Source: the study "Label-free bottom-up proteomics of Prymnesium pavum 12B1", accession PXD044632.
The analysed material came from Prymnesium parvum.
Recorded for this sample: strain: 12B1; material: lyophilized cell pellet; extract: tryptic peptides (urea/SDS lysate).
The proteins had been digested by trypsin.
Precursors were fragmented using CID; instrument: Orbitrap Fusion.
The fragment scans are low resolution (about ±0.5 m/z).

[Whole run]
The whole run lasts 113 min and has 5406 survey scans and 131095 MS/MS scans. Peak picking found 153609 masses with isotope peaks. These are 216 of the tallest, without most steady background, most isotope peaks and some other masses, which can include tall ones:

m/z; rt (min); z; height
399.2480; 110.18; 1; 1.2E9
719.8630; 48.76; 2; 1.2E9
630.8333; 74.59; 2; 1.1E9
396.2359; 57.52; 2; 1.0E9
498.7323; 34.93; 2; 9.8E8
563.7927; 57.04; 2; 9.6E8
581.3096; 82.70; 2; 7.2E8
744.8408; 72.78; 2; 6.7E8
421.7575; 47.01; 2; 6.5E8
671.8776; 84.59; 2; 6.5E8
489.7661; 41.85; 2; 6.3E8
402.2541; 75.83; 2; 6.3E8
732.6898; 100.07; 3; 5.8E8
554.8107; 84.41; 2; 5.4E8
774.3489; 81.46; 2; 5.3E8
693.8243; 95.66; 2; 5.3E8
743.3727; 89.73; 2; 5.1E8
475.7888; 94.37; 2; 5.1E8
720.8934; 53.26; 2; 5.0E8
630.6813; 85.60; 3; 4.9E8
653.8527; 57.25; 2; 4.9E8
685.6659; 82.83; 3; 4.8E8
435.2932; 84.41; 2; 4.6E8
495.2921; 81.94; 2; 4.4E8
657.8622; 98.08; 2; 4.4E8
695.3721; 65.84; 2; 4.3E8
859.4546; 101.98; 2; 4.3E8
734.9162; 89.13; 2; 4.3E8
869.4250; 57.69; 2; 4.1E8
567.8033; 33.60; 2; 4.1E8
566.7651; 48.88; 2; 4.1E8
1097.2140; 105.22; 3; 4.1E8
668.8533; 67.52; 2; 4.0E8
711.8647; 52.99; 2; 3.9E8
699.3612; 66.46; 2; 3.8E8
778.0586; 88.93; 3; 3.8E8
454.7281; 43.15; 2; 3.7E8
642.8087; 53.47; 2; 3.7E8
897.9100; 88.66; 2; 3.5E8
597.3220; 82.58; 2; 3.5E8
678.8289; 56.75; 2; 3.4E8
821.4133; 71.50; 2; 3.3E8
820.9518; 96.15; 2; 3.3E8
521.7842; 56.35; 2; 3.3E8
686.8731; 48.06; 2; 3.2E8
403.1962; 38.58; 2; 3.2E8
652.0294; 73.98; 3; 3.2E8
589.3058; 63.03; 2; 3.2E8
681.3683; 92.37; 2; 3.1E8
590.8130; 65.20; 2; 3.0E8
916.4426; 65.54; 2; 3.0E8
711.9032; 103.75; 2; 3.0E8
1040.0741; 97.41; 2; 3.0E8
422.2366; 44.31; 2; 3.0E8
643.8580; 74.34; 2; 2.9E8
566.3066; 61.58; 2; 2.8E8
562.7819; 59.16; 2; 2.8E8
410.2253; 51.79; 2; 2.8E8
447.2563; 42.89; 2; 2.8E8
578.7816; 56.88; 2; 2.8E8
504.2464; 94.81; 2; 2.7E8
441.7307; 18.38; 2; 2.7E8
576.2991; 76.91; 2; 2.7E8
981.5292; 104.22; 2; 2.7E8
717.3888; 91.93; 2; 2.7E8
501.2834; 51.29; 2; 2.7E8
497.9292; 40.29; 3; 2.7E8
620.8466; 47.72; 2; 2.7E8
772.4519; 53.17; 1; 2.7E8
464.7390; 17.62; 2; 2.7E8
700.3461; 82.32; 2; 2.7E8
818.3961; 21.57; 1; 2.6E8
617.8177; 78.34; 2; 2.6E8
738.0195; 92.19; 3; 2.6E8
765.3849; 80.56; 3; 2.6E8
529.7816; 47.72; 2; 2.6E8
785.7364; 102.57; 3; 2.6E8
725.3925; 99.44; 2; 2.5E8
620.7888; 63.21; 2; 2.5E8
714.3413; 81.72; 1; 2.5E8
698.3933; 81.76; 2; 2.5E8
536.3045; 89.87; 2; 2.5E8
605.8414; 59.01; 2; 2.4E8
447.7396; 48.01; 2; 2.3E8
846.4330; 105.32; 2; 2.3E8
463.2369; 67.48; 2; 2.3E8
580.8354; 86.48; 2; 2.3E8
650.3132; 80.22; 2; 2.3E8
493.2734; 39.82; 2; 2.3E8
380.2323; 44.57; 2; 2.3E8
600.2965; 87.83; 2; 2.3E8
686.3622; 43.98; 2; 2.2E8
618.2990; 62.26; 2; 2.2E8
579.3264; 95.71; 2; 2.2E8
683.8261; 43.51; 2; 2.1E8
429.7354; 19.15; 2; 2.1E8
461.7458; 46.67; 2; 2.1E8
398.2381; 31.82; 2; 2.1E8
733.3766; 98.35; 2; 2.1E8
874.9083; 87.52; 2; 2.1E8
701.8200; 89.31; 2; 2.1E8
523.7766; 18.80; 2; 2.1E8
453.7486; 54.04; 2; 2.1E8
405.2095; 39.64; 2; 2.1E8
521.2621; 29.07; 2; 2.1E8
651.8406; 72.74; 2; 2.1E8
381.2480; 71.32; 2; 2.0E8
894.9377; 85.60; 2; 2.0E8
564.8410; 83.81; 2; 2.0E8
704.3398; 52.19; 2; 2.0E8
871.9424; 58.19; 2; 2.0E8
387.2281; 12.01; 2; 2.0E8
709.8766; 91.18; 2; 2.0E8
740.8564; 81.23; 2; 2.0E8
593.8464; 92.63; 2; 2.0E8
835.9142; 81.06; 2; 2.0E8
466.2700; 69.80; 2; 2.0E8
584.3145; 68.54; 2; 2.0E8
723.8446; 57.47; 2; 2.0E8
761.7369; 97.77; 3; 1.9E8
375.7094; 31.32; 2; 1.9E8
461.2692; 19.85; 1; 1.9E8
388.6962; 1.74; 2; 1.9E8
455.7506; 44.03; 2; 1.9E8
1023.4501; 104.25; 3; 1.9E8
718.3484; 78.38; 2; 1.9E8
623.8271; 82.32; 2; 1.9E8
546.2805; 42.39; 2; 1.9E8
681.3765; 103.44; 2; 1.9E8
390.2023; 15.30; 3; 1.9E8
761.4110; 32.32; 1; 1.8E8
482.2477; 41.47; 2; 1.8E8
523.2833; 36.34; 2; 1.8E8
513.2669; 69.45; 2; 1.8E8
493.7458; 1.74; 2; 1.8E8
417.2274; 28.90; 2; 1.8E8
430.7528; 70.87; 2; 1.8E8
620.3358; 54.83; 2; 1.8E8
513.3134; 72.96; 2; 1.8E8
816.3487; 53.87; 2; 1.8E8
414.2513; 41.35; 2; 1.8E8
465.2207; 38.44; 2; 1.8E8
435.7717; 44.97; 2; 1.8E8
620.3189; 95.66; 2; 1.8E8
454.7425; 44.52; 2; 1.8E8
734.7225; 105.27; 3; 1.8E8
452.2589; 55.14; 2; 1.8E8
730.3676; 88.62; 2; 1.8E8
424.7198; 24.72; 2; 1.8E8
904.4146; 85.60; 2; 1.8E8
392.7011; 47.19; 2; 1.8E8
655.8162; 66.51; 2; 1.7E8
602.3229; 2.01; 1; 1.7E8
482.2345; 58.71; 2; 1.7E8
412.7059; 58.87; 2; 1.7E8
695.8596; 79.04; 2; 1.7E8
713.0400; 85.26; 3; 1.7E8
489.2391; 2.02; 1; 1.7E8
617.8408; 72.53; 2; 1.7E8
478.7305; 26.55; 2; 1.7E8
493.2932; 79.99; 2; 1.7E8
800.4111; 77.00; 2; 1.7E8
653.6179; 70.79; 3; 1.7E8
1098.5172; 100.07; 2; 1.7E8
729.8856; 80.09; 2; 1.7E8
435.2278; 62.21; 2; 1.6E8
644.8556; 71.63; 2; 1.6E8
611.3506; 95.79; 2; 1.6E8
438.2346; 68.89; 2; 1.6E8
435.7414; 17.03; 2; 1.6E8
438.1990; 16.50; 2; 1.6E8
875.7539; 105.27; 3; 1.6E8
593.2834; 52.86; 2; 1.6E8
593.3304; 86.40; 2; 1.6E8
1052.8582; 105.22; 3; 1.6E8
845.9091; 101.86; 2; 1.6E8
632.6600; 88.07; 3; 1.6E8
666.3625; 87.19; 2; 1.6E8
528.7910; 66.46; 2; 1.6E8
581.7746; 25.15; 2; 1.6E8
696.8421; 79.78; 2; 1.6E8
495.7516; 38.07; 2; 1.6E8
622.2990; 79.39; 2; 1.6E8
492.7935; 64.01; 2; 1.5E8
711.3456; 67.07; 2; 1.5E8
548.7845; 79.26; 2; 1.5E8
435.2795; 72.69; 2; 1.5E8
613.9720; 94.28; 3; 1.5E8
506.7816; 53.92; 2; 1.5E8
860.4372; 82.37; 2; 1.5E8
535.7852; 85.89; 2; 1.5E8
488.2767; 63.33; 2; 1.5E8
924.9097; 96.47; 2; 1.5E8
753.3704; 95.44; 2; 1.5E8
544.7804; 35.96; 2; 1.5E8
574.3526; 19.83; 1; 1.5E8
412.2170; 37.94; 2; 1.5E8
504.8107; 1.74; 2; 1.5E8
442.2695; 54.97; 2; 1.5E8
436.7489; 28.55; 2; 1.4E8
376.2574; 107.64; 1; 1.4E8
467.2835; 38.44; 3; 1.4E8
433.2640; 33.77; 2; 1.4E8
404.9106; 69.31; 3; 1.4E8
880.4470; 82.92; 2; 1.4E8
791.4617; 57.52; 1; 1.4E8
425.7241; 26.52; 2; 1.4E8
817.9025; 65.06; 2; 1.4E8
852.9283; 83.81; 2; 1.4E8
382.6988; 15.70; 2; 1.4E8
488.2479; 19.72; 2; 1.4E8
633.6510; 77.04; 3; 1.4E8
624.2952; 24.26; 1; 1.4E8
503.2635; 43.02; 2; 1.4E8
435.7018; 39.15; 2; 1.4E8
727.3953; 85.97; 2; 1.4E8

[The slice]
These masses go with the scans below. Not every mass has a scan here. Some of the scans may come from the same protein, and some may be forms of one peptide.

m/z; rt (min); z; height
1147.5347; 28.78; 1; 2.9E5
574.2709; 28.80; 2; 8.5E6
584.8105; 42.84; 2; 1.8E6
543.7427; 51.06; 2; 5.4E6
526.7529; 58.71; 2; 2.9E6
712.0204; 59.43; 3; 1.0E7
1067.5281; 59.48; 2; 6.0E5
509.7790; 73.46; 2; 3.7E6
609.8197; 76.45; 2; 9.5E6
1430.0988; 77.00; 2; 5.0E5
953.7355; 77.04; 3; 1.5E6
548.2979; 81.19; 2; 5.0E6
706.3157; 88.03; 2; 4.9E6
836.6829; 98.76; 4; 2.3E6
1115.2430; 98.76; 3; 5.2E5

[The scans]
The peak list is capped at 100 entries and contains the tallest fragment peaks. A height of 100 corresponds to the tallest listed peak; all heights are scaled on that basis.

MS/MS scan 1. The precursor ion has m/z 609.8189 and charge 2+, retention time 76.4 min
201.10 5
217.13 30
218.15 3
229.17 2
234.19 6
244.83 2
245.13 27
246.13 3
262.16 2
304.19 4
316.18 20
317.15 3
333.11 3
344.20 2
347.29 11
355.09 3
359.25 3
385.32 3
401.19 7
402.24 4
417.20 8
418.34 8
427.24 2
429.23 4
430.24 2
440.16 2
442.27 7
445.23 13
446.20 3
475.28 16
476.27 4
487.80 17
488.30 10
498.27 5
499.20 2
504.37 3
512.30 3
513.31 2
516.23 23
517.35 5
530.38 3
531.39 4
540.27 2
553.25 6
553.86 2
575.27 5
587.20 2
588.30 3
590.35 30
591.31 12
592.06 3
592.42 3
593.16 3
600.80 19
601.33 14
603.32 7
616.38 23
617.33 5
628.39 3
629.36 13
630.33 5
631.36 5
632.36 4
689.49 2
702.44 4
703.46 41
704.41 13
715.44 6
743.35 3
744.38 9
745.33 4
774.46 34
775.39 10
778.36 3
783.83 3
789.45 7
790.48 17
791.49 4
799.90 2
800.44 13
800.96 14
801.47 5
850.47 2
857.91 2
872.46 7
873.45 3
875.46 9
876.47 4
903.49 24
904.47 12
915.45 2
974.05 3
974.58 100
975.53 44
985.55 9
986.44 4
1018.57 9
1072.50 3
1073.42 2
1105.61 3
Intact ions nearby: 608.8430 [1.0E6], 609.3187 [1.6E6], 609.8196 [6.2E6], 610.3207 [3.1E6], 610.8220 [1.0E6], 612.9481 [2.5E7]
Potential peptides:
1) LMAEAIDGALSK | 0.99
Assignments:
y2 234.19
y3 347.29
y5 475.28
y6 590.35
y7 703.46
y8 774.46
y9 903.49
y10 974.58
y10(2+) 487.80
y11 1105.61
b2 245.13
b3 316.18
b4 445.23
b5 516.23
b6 629.36
b7 744.38
b9 872.46
b10 985.55
b11 1072.50
b4-18 427.24
b5-18 498.27
a2 217.13
a4 417.20
a5 488.30
precursor-18(2+) 600.80
b4 iso1 446.20
y5 iso1 476.27
b5-18 iso1 499.20
b5 iso1 517.35
y6 iso1 591.31
b6 iso1 630.33
y7 iso1 704.41
b7 iso1 745.33
y8 iso1 775.39
b9 iso1 873.45
y9 iso1 904.47
y10 iso1 975.53
b10 iso1 986.44

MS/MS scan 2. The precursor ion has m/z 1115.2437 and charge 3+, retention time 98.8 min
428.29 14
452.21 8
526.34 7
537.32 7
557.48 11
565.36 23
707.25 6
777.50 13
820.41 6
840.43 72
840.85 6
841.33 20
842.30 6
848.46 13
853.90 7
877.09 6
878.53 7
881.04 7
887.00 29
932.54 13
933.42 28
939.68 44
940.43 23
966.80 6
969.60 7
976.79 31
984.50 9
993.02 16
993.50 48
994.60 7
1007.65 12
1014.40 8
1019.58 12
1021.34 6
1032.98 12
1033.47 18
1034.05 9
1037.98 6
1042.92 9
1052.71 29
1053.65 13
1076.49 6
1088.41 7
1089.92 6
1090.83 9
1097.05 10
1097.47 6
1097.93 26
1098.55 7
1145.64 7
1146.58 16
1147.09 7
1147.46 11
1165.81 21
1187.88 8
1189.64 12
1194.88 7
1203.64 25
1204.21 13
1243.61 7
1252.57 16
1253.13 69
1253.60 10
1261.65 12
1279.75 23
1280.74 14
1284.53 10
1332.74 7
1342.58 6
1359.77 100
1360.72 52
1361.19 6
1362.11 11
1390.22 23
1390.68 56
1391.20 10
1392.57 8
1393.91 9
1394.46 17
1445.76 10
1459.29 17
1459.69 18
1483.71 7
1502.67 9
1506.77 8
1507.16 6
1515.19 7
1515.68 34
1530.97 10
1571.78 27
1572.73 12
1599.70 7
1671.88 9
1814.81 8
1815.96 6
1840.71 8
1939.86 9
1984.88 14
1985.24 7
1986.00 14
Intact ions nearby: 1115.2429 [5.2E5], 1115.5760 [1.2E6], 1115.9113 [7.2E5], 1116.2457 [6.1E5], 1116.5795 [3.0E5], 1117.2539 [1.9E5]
Potential peptides:
1) GILSGHPDAGNGLAVPDGGEHINLIVPADELPAK | 0.99
Assignments:
y5 557.48
y8 840.43
y9 939.68
y10 1052.71
y11 1165.81
y12 1279.75
y17(2+) 887.00
y19 1985.24
y19(2+) 993.50
y26(2+) 1284.53
y28(2+) 1390.68
y31(2+) 1530.97
b6 565.36
b8 777.50
b9 848.46
b11 1019.58
b12 1076.49
b13 1189.64
b15 1359.77
b17 1571.78
b20 1814.81
b21(2+) 976.79
b22(2+) 1032.98
b24(2+) 1146.58
b26(2+) 1253.13
b29(2+) 1394.46
b31(2+) 1515.68
b33(2+) 1599.70
y27-18(2+) 1332.74
y4 or b5 428.29
y20(2+) or b32(3+) 1042.92
y10 iso1 1053.65
y12 iso1 1280.74
b15 iso1 1360.72
b17 iso1 1572.73
b20 iso1 1815.96

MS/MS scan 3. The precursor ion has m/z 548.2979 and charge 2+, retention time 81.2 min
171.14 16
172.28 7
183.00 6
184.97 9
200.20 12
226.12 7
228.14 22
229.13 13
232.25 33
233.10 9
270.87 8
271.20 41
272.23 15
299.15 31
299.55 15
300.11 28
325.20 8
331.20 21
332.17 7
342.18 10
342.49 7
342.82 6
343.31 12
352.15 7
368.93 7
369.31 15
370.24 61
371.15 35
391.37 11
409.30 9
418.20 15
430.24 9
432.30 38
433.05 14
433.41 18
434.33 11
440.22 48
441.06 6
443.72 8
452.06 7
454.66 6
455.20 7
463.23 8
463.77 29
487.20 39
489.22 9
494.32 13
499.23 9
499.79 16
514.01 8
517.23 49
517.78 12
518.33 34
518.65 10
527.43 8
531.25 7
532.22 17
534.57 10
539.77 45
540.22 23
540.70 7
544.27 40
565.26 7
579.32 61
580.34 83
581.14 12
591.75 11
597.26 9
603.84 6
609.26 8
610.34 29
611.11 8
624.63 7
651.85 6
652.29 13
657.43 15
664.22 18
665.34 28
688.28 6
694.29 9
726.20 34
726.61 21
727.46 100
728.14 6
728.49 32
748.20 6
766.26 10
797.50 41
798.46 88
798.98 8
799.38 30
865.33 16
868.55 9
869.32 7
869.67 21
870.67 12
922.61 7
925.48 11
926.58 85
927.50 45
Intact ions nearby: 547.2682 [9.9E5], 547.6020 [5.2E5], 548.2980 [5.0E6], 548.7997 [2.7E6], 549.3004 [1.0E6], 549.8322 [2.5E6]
Potential peptides:
1) VAGAAFFTVGR | 0.99
Assignments:
y2 232.25
y3 331.20
y4 432.30
y5 579.32
y7 797.50
y8 868.55
y9 925.48
y9(2+) 463.23
b2 171.14
b3 228.14
b4 299.15
b5 370.24
b6 517.23
b5-18 352.15
a3 200.20
a4 271.20
b6-18 or y10(2+) 499.23

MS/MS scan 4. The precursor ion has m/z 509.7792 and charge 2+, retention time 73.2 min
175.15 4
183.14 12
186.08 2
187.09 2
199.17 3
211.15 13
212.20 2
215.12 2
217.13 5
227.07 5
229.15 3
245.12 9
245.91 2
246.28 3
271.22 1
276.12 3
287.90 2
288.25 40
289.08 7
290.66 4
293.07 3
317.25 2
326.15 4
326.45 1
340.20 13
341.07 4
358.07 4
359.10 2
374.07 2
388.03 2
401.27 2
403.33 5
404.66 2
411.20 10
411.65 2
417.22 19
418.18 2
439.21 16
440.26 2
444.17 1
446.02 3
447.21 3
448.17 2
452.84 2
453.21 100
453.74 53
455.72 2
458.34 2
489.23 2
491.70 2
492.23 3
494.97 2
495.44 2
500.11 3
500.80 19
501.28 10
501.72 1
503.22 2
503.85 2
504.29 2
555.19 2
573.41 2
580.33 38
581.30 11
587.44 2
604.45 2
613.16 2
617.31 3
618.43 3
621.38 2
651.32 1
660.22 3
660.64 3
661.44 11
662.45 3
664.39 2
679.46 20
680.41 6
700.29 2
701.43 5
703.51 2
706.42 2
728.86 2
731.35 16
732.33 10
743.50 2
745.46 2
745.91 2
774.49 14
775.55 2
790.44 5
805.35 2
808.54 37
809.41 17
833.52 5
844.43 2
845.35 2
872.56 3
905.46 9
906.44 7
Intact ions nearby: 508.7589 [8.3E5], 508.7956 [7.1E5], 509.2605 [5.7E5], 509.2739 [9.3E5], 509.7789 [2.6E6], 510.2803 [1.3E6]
Potential peptides:
1) LPEVYELR | 0.99
Assignments:
y1 175.15
y2 288.25
y3 417.22
y4 580.33
y5 679.46
y6 808.54
y7 905.46
y7(2+) 453.21
b2 211.15
b3 340.20
b4 439.21
b6 731.35
b7 844.43
y5-18 661.44
y6-18 790.44
a2 183.14
precursor-18(2+) 500.80
y3 iso1 418.18
b4 iso1 440.26
y4 iso1 581.30
y5 iso1 680.41
y6 iso1 809.41

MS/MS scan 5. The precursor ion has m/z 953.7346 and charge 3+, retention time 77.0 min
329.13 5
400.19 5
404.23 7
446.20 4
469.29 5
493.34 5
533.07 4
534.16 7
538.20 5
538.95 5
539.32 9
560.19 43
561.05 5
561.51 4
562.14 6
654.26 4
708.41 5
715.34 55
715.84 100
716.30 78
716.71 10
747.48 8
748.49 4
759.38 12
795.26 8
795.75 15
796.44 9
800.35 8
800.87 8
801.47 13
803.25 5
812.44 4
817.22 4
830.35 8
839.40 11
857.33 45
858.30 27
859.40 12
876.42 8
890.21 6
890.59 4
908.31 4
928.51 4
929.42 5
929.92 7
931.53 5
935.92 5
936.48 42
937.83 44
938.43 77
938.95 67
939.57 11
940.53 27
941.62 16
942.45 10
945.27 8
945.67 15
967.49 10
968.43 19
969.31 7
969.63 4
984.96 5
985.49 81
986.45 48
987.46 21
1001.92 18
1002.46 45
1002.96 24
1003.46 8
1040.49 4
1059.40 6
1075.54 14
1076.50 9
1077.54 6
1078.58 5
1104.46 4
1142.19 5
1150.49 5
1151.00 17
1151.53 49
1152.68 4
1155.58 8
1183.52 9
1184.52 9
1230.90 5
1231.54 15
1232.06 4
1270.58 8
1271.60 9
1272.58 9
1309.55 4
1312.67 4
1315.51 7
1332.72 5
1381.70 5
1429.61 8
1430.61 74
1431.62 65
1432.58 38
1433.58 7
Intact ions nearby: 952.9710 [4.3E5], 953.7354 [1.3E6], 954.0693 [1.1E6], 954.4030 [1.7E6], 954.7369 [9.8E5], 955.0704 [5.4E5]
Potential peptides:
1) AC[+57.0215]PAC[+57.0215]PSLQPTSC[+57.0215]PPC[+57.0215]PAC[+57.0215]TLEC[+57.0215]PK | 0.99
Assignments:
y3 404.23
y6 747.48
y9 1075.54
y11 1332.72
y12 1429.61
y12(2+) 715.34
y13(2+) 795.75
y16(2+) 937.83
y17(2+) 1001.92
y20(2+) 1151.00
b3 329.13
b4 400.19
b5 560.19
b8 857.33
b9 985.49
b11 1183.52
b12 1270.58
b13 1430.61
y11-17 1315.51
b9-18 967.49
b5 iso1 561.05
y6 iso1 748.49
b8 iso1 858.30
b9 iso1 986.45
y9 iso1 1076.50
b13 iso1 1431.62

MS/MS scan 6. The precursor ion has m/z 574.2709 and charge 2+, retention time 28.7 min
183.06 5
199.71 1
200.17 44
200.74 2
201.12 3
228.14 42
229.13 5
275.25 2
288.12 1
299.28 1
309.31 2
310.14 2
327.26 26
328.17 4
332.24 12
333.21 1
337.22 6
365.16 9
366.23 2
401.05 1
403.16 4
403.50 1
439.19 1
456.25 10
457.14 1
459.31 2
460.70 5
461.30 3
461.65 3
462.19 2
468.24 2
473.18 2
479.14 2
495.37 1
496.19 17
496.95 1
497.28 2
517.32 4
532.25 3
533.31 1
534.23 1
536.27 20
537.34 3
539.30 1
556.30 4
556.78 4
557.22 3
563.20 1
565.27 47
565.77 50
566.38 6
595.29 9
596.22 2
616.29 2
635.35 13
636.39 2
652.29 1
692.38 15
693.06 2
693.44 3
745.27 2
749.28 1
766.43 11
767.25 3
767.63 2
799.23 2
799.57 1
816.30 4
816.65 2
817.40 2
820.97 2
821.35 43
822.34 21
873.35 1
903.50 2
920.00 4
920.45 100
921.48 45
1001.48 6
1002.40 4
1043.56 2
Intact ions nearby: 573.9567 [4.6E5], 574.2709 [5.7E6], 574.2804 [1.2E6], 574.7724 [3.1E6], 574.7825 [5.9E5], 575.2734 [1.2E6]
Potential peptides:
1) NIVEC[+57.0215]EAGQK | 0.99
Assignments:
y3 332.24
y4 403.16
y5 532.25
y6 692.38
y7 821.35
y8 920.45
y8(2+) 460.70
y9(2+) 517.32
b2 228.14
b3 327.26
b4 456.25
b7 816.30
b9 1001.48
a2 200.17
precursor-18(2+) 565.27
b4 iso1 457.14
y5 iso1 533.31
y7 iso1 822.34
y8 iso1 921.48
b9 iso1 1002.40

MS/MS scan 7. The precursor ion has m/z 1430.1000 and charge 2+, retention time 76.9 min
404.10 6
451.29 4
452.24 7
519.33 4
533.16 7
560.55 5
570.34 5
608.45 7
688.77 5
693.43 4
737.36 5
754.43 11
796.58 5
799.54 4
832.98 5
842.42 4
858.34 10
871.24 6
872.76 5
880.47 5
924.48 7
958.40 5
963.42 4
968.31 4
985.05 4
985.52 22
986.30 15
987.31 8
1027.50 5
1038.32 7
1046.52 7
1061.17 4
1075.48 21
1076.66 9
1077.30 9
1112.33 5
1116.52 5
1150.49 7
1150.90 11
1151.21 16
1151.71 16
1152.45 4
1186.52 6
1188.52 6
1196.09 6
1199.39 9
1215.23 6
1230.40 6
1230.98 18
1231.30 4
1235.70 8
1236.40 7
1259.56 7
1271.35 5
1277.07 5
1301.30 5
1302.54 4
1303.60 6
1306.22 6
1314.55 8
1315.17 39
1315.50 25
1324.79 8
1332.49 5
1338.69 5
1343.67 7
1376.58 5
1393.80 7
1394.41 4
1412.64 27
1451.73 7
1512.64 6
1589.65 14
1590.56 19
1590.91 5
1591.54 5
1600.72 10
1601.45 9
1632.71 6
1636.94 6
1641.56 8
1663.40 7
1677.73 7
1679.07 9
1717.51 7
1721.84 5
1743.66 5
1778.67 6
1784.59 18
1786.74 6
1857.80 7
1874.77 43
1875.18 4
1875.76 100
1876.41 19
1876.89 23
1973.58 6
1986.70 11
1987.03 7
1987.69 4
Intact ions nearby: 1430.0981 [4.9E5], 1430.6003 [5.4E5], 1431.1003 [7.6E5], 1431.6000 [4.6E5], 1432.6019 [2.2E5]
The same neutral mass as scan 5, in a different charge state and at about the same time. Shared peaks include scan 5's b9, y3, y9, y11 and y20(2+).
Potential peptides:
1) AC[+57.0215]PAC[+57.0215]PSLQPTSC[+57.0215]PPC[+57.0215]PAC[+57.0215]TLEC[+57.0215]PK | 0.90
Assignments:
y3 404.10
y4 533.16
y9 1075.48
y10 1235.70
y11 1332.49
y13 1589.65
y16 1874.77
y20(2+) 1150.90
y21(2+) 1230.98
b9 985.52
b16 1784.59
y11-17 1315.50
y16-17 1857.80
b9-17 968.31
b13-18 or y12-17 1412.64
y9 iso1 1076.66

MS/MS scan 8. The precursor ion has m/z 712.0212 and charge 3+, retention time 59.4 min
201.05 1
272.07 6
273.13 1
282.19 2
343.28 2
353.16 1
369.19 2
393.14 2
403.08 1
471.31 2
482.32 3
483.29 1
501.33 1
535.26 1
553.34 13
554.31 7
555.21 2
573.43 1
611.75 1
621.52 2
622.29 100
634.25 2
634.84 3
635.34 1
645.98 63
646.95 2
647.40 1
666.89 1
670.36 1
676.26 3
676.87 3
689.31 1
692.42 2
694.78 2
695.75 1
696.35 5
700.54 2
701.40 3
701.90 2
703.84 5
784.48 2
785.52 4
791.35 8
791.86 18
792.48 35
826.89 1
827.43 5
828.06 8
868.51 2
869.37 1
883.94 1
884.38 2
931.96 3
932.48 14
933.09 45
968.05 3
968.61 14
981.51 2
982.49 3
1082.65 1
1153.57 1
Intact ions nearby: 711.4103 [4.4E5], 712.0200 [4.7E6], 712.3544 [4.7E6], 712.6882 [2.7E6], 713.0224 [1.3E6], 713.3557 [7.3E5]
Potential peptides:
1) AEAPLAPGC[+57.0215]PEKEPDAVVAGR | 0.90
Assignments:
y8 784.48
y12(2+) 634.84
y15(2+) 791.86
y18(2+) 931.96
b3 272.07
b5 482.32
b6 553.34

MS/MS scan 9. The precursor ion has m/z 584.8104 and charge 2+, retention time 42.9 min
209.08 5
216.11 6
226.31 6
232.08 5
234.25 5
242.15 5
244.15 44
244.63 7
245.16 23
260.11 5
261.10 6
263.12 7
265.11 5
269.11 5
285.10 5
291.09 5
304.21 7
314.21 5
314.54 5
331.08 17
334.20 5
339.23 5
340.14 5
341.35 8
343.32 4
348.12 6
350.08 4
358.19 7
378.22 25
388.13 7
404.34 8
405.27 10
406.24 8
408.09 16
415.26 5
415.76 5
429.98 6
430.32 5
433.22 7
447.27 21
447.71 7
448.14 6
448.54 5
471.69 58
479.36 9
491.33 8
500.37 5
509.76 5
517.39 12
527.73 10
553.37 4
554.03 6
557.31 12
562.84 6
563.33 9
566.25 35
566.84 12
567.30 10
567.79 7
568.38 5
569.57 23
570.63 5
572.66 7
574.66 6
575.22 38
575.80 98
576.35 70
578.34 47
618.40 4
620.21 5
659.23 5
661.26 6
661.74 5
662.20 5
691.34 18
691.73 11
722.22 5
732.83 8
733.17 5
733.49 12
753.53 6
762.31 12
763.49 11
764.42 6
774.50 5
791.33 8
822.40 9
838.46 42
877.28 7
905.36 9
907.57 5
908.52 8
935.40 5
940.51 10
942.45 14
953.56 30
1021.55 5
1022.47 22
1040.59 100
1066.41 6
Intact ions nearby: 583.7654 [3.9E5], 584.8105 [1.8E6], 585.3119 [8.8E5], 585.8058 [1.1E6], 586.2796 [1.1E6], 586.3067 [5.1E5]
Potential peptides:
1) KSDFISISGSK | 0.99
Assignments:
y2 234.25
y3 291.09
y4 378.22
y5 491.33
y6 578.34
y7 691.34
y8 838.46
y9 953.56
y10 1040.59
b3 331.08
b7 791.33
b10 1022.47
b3-17 314.21
b6-17 661.26
b7-17 774.50
a5 563.33
precursor-18(2+) 575.80

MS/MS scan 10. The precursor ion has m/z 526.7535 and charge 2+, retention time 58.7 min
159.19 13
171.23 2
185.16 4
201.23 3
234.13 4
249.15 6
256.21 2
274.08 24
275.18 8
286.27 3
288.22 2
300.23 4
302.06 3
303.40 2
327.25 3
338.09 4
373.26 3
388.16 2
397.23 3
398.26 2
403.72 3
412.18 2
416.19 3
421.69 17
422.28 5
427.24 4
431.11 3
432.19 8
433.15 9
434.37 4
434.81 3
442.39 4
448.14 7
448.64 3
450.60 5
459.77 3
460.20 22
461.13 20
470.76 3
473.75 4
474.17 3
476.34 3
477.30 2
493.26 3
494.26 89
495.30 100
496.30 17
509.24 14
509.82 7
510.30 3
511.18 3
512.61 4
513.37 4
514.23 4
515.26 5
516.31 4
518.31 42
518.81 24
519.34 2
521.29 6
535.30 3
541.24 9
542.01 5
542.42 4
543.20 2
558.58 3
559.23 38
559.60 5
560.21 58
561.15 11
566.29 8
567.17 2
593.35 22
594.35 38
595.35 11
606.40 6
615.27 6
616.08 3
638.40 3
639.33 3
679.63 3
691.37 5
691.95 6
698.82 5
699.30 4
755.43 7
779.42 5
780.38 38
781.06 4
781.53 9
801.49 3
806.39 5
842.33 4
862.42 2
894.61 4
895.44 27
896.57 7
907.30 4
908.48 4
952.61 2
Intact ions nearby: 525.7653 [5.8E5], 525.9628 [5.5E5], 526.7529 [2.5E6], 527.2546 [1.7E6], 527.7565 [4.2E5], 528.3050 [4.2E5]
Potential peptides:
1) TGDWVPYSK | 0.99
Assignments:
y2 234.13
y3 397.23
y4 494.26
y5 593.35
y6 779.42
b3 274.08
b4 460.20
b5 559.23
b5-18 541.24

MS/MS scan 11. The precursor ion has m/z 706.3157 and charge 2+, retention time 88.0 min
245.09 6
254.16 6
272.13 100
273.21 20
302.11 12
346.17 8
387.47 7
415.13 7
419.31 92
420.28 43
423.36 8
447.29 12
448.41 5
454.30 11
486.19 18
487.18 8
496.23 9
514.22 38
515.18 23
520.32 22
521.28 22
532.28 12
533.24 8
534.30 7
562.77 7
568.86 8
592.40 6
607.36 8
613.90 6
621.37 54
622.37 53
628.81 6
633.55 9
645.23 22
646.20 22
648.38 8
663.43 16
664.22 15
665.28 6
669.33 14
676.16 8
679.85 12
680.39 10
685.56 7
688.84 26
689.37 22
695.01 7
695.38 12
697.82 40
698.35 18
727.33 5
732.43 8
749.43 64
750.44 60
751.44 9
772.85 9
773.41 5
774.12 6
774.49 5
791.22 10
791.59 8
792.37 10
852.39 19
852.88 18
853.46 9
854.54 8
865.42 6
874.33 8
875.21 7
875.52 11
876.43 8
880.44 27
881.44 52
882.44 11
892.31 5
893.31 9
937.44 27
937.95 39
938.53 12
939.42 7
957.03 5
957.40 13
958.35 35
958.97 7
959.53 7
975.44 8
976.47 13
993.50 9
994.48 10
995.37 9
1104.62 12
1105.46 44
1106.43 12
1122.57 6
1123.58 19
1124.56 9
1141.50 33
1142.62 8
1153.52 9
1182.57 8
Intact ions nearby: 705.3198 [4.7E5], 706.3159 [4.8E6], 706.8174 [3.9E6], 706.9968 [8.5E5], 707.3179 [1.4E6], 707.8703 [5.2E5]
Potential peptides:
1) ETDWMQTTFPR | 0.99
Assignments:
y2 272.13
y3 419.31
y4 520.32
y5 621.37
y6 749.43
y7 880.44
b3 346.17
b4 532.28
b7 892.31
b8 993.50
y2-18 254.16
y6-17 732.43
b4-18 514.22
b5-18 645.23
b6-18 773.41
b7-18 874.33
b8-18 975.44
b8-17 976.47
b9-18 1122.57

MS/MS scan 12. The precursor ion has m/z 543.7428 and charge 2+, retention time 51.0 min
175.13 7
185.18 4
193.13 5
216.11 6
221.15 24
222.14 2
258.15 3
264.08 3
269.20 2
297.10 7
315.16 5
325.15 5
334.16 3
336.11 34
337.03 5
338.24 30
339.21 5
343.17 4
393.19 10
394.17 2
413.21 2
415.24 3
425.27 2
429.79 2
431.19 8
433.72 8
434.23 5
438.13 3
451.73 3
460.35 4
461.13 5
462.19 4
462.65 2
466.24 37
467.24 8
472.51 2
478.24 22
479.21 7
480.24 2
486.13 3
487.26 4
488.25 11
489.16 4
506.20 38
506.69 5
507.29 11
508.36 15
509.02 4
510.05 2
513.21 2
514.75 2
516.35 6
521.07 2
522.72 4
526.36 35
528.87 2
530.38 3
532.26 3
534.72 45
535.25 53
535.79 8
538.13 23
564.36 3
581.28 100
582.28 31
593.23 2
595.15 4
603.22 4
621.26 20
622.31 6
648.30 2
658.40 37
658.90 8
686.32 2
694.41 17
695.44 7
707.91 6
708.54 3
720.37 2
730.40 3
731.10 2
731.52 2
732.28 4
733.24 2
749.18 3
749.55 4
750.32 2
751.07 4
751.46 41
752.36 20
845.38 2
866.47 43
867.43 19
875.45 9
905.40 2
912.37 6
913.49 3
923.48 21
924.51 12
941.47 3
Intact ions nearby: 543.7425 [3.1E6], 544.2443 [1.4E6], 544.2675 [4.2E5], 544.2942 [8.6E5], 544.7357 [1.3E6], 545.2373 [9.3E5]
Potential peptides:
1) YGDGLDQYR | 0.99
Assignments:
y1 175.13
y2 338.24
y3 466.24
y4 581.28
y5 694.41
y6 751.46
y7 866.47
y7(2+) 433.72
y8 923.48
b2 221.15
b3 336.11
b4 393.19
b5 506.20
b6 621.26
b8 912.37
b5-18 488.25
b7-17 732.28
a2 193.13
a5 478.24
precursor-18(2+) 534.72
b4 iso1 394.17
y3 iso1 467.24
b5-18 iso1 489.16
y4 iso1 582.28
b6 iso1 622.31
y5 iso1 695.44
b7-17 iso1 733.24
y6 iso1 752.36
y7 iso1 867.43
b8 iso1 913.49
y8 iso1 924.51

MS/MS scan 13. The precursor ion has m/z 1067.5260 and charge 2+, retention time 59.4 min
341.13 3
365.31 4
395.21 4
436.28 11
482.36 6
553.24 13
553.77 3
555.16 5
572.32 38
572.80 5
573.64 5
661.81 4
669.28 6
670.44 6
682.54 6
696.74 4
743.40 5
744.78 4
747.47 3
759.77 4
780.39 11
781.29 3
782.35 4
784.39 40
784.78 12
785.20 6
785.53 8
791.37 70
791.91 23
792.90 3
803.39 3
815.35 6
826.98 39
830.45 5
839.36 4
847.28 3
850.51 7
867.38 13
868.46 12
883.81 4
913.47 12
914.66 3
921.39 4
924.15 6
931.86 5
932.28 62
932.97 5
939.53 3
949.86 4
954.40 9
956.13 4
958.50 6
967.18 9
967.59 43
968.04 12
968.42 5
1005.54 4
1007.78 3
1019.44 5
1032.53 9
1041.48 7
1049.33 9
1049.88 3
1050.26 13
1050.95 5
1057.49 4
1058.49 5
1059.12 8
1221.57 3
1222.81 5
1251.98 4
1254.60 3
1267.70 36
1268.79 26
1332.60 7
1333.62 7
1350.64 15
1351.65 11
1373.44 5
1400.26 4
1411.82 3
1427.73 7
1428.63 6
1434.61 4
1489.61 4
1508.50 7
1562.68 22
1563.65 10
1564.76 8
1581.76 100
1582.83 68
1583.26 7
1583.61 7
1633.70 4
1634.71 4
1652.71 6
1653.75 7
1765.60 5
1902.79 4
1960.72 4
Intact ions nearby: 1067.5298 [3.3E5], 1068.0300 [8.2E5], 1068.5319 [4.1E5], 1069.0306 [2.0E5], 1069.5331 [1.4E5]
Same neutral mass as scan 8, in a different charge state and at about the same time. The peaks in common include scan 8's b5, b6, y8, y15(2+) and y18(2+).
Potential peptides:
1) AEAPLAPGC[+57.0215]PEKEPDAVVAGR | 0.99
Assignments:
y6 572.32
y8 784.39
y9 913.47
y10 1041.48
y12 1267.70
y13 1427.73
y15 1581.76
y15(2+) 791.37
y16 1652.71
y16(2+) 826.98
y18(2+) 932.28
y19(2+) 967.59
b5 482.36
b6 553.24
b9 867.38
b12 1221.57
b13 1350.64
b15 1562.68
b16 1633.70
b19 1902.79
y7-18 669.28
y7-17 670.44
b13-18 1332.60
b13-17 1333.62
a4 341.13
a9 839.36
precursor-18(2+) 1058.49
y9 iso1 914.66
y12 iso1 1268.79
b13 iso1 1351.65
y13 iso1 1428.63
b15 iso1 1563.65
y15 iso1 1582.83
y16 iso1 1653.75

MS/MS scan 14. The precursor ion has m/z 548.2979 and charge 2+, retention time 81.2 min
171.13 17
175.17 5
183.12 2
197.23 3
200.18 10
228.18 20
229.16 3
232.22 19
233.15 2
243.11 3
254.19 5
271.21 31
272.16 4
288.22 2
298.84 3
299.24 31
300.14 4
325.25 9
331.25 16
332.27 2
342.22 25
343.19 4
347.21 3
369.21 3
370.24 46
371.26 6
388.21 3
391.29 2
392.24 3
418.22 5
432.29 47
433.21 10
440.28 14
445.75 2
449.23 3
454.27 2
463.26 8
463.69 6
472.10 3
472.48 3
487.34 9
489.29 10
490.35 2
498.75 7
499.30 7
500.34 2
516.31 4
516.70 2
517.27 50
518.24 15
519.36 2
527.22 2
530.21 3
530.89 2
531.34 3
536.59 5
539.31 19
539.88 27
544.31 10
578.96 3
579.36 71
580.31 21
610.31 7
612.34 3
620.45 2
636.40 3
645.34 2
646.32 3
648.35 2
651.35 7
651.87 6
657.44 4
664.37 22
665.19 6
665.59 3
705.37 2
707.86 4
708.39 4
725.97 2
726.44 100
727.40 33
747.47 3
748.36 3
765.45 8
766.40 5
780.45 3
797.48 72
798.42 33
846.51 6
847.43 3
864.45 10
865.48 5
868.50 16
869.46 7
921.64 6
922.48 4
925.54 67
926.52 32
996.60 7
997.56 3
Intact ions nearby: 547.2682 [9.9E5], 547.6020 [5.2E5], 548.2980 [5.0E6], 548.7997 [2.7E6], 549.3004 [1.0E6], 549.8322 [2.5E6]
Same precursor as scan 3 and at about the same time. Shared peaks include scan 3's b6, y2, y3, y4, y5, y7, y8 and y9.
Potential peptides:
1) VAGAAFFTVGR | 0.99
Assignments:
y1 175.17
y2 232.22
y3 331.25
y4 432.29
y5 579.36
y6 726.44
y7 797.48
y8 868.50
y9 925.54
y10 996.60
b2 171.13
b3 228.18
b4 299.24
b5 370.24
b6 517.27
b7 664.37
b8 765.45
b9 864.45
b10 921.64
y6-18 708.39
y7-17 780.45
b6-18 499.30
b7-18 646.32
b8-18 747.47
b9-18 846.51
a3 200.18
a4 271.21
a5 342.22
a6 489.29
a7 636.40
precursor-18(2+) 539.31
b5 iso1 371.26
y4 iso1 433.21
b6-18 iso1 500.34
b6 iso1 518.24
y5 iso1 580.31
b7 iso1 665.19
y6 iso1 727.40
b8 iso1 766.40
y7 iso1 798.42
b9-18 iso1 847.43
b9 iso1 865.48
y8 iso1 869.46
b10 iso1 922.48
y9 iso1 926.52
y10 iso1 997.56

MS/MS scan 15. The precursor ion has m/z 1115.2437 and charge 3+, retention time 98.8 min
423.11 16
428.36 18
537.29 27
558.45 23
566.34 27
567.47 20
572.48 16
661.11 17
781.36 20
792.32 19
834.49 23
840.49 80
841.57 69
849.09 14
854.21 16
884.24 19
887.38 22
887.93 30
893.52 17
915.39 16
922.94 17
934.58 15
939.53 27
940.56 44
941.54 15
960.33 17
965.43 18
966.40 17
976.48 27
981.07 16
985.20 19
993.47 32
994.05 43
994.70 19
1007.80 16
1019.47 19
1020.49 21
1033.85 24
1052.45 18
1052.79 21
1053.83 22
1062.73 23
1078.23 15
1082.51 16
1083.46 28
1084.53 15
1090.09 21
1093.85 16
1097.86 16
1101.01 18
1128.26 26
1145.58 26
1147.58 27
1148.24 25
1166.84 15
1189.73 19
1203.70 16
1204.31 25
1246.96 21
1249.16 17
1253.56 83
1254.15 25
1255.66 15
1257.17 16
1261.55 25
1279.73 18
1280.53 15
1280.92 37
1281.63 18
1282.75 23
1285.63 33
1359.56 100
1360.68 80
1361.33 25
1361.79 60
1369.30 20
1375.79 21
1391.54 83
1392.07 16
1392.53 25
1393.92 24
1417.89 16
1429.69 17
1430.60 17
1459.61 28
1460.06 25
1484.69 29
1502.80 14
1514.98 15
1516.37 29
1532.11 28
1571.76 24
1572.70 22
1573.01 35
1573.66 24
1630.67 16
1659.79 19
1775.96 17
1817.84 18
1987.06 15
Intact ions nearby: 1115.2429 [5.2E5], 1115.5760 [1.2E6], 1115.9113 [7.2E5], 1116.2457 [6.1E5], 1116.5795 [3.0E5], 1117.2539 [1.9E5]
Same precursor as scan 2 and at about the same time. Shared peaks include scan 2's b15, b17, b21(2+), y8, y9, y10, y12 and y19(2+).
Potential peptides:
1) GILSGHPDAGNGLAVPDGGEHINLIVPADELPAK | 0.90
Assignments:
y8 840.49
y9 939.53
y10 1052.45
y12 1279.73
y19(2+) 993.47
y21(2+) 1078.23
y25(2+) 1249.16
b11 1019.47
b13 1189.73
b15 1359.56
b17 1571.76
b21(2+) 976.48
b23(2+) 1090.09
y13-17 1375.79
y4 or b5 428.36
b10-18 or y17(2+) 887.38
y12 iso1 1280.53
b15 iso1 1360.68
b17 iso1 1572.70

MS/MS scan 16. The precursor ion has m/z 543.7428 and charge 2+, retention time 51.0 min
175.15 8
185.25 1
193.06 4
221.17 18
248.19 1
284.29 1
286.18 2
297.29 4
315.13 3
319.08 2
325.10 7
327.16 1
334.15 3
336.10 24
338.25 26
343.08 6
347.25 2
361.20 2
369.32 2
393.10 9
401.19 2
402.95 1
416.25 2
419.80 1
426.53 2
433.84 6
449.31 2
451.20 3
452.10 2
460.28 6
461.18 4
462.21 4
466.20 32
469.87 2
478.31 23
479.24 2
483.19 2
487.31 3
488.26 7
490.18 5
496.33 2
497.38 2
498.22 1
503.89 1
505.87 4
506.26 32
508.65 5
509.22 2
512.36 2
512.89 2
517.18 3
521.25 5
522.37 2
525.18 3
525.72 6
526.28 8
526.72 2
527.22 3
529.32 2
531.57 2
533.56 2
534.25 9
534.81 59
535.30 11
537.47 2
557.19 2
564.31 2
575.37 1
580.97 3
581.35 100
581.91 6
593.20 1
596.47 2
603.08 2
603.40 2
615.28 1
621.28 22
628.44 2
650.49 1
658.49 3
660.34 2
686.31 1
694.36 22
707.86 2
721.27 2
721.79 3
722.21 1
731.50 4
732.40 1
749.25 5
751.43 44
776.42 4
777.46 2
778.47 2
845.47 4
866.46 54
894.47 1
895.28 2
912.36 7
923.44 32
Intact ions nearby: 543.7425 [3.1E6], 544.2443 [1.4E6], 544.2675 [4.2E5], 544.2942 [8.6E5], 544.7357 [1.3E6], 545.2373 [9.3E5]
Same precursor as scan 12 and at about the same time. Recurring here: scan 12's y1, y2, y3, y4, y5, y6, y7 and y8.
Potential peptides:
1) YGDGLDQYR | 0.99
Assignments:
y1 175.15
y2 338.25
y3 466.20
y4 581.35
y5 694.36
y6 751.43
y7 866.46
y8 923.44
b2 221.17
b3 336.10
b4 393.10
b5 506.26
b6 621.28
b7 749.25
b8 912.36
y3-17 449.31
b5-18 488.26
b8-17 895.28
a2 193.06
a5 478.31
precursor-18(2+) 534.81

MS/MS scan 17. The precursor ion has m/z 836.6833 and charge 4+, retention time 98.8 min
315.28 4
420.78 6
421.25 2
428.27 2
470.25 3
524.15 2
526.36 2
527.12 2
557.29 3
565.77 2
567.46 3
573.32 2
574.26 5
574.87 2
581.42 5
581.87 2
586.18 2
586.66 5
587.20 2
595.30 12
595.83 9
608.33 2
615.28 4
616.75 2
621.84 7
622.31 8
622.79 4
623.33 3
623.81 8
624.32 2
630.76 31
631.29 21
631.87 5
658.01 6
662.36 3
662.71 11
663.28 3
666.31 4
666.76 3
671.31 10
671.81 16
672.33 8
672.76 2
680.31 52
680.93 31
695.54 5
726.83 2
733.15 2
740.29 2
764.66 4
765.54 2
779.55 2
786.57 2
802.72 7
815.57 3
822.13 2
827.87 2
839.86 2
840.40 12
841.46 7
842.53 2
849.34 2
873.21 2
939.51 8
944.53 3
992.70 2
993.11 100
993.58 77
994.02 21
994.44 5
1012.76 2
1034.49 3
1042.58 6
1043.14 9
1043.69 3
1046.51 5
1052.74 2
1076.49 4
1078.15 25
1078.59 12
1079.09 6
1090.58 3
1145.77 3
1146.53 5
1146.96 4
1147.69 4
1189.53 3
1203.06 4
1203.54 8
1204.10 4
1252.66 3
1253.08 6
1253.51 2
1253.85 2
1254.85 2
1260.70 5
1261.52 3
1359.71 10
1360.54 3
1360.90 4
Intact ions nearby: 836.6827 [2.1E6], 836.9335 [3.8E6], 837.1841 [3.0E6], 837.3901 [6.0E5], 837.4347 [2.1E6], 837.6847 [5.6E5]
The same neutral mass as scan 2, at another charge and at about the same time. Shared peaks include scan 2's b13, b15, b24(2+), b26(2+), y5, y8, y9 and y19(2+).
Potential peptides:
1) GILSGHPDAGNGLAVPDGGEHINLIVPADELPAK | 0.99
Assignments:
y3 315.28
y5 557.29
y6 672.33
y8 840.40
y9 939.51
y18(2+) 944.53
y19(2+) 993.11
y19(3+) 662.71
y20(2+) 1042.58
y21(2+) 1078.15
b7 662.36
b12 1076.49
b13 1189.53
b13(2+) 595.30
b14 1260.70
b14(2+) 630.76
b15 1359.71
b15(2+) 680.31
b17(2+) 786.57
b24(2+) 1146.53
b25(2+) 1203.54
b26(2+) 1252.66
b15-18(2+) 671.31
y8 iso1 841.46
b14 iso1 1261.52
b15 iso1 1360.54

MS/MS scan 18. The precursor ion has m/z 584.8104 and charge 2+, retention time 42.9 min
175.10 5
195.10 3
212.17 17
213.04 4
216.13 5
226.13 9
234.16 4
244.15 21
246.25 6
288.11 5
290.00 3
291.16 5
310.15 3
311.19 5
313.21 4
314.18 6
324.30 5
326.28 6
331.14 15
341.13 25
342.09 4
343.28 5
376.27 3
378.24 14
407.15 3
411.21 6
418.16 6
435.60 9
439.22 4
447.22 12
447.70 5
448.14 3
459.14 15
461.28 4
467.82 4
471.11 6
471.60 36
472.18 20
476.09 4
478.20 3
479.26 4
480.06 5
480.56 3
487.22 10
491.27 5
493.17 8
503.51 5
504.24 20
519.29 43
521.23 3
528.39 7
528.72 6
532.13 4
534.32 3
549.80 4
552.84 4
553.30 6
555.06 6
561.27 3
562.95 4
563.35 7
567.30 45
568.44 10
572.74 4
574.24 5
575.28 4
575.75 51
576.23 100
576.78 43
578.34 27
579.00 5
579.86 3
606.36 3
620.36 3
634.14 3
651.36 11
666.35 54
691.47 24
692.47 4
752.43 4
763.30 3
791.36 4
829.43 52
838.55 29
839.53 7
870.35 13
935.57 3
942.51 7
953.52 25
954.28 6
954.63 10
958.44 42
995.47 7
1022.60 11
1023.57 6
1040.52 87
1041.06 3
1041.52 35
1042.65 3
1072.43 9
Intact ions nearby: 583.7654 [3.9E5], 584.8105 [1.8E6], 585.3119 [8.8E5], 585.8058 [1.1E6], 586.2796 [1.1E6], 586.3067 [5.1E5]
Same precursor as scan 9 and at about the same time. The peaks in common include scan 9's y3, y4, y5, y6, y7, y8, y9 and y10.
Potential peptides:
1) KSDFISISGSK | 0.99
Assignments:
y2 234.16
y3 291.16
y4 378.24
y5 491.27
y6 578.34
y7 691.47
y8 838.55
y9 953.52
y10 1040.52
b3 331.14
b4 478.20
b7 791.36
b10 1022.60
y6-17 561.27
b3-18 313.21
b3-17 314.18
b4-17 461.28
b5-17 574.24
a5 563.35
precursor-18(2+) 576.23
y7 iso1 692.47
y8 iso1 839.53

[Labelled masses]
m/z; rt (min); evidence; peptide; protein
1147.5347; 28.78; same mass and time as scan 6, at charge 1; NIVEC[+57.0215]EAGQK; Inorganic diphosphatase (A0AB34JZM8)
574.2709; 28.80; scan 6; NIVEC[+57.0215]EAGQK; Inorganic diphosphatase (A0AB34JZM8)
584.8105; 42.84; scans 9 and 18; KSDFISISGSK; Inorganic diphosphatase (A0AB34JZM8)
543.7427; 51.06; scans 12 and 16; YGDGLDQYR; Inorganic diphosphatase (A0AB34JZM8)
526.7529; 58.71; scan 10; TGDWVPYSK; Inorganic diphosphatase (A0AB34JZM8)
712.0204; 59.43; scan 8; AEAPLAPGC[+57.0215]PEKEPDAVVAGR; Inorganic diphosphatase (A0AB34JZM8)
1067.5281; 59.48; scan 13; AEAPLAPGC[+57.0215]PEKEPDAVVAGR; Inorganic diphosphatase (A0AB34JZM8)
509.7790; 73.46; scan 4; LPEVYELR; Inorganic diphosphatase (A0AB34JZM8)
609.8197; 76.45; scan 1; LMAEAIDGALSK; Inorganic diphosphatase (A0AB34JZM8)
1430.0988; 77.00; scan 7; AC[+57.0215]PAC[+57.0215]PSLQPTSC[+57.0215]PPC[+57.0215]PAC[+57.0215]TLEC[+57.0215]PK; Inorganic diphosphatase (A0AB34JZM8)
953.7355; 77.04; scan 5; AC[+57.0215]PAC[+57.0215]PSLQPTSC[+57.0215]PPC[+57.0215]PAC[+57.0215]TLEC[+57.0215]PK; Inorganic diphosphatase (A0AB34JZM8)
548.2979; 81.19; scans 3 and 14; VAGAAFFTVGR; Inorganic diphosphatase (A0AB34JZM8)
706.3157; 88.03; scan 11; ETDWMQTTFPR; Inorganic diphosphatase (A0AB34JZM8)
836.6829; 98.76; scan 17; GILSGHPDAGNGLAVPDGGEHINLIVPADELPAK; Inorganic diphosphatase (A0AB34JZM8)
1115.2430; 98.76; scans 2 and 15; GILSGHPDAGNGLAVPDGGEHINLIVPADELPAK; Inorganic diphosphatase (A0AB34JZM8)

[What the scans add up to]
- Scans 1, 2, 3, 4, 5, 6, 7, 8, 9, 10, 11, 12, 13, 14, 15, 16, 17 and 18: 11 peptides of Inorganic diphosphatase (AB1Y20_015178, A0AB34JZM8). These scans cover residues 72-83, 89-134, 146-155, 344-377, 443-453, 495-502, 545-553, 668-678, 739-749 and 797-805 of its 1053 residues.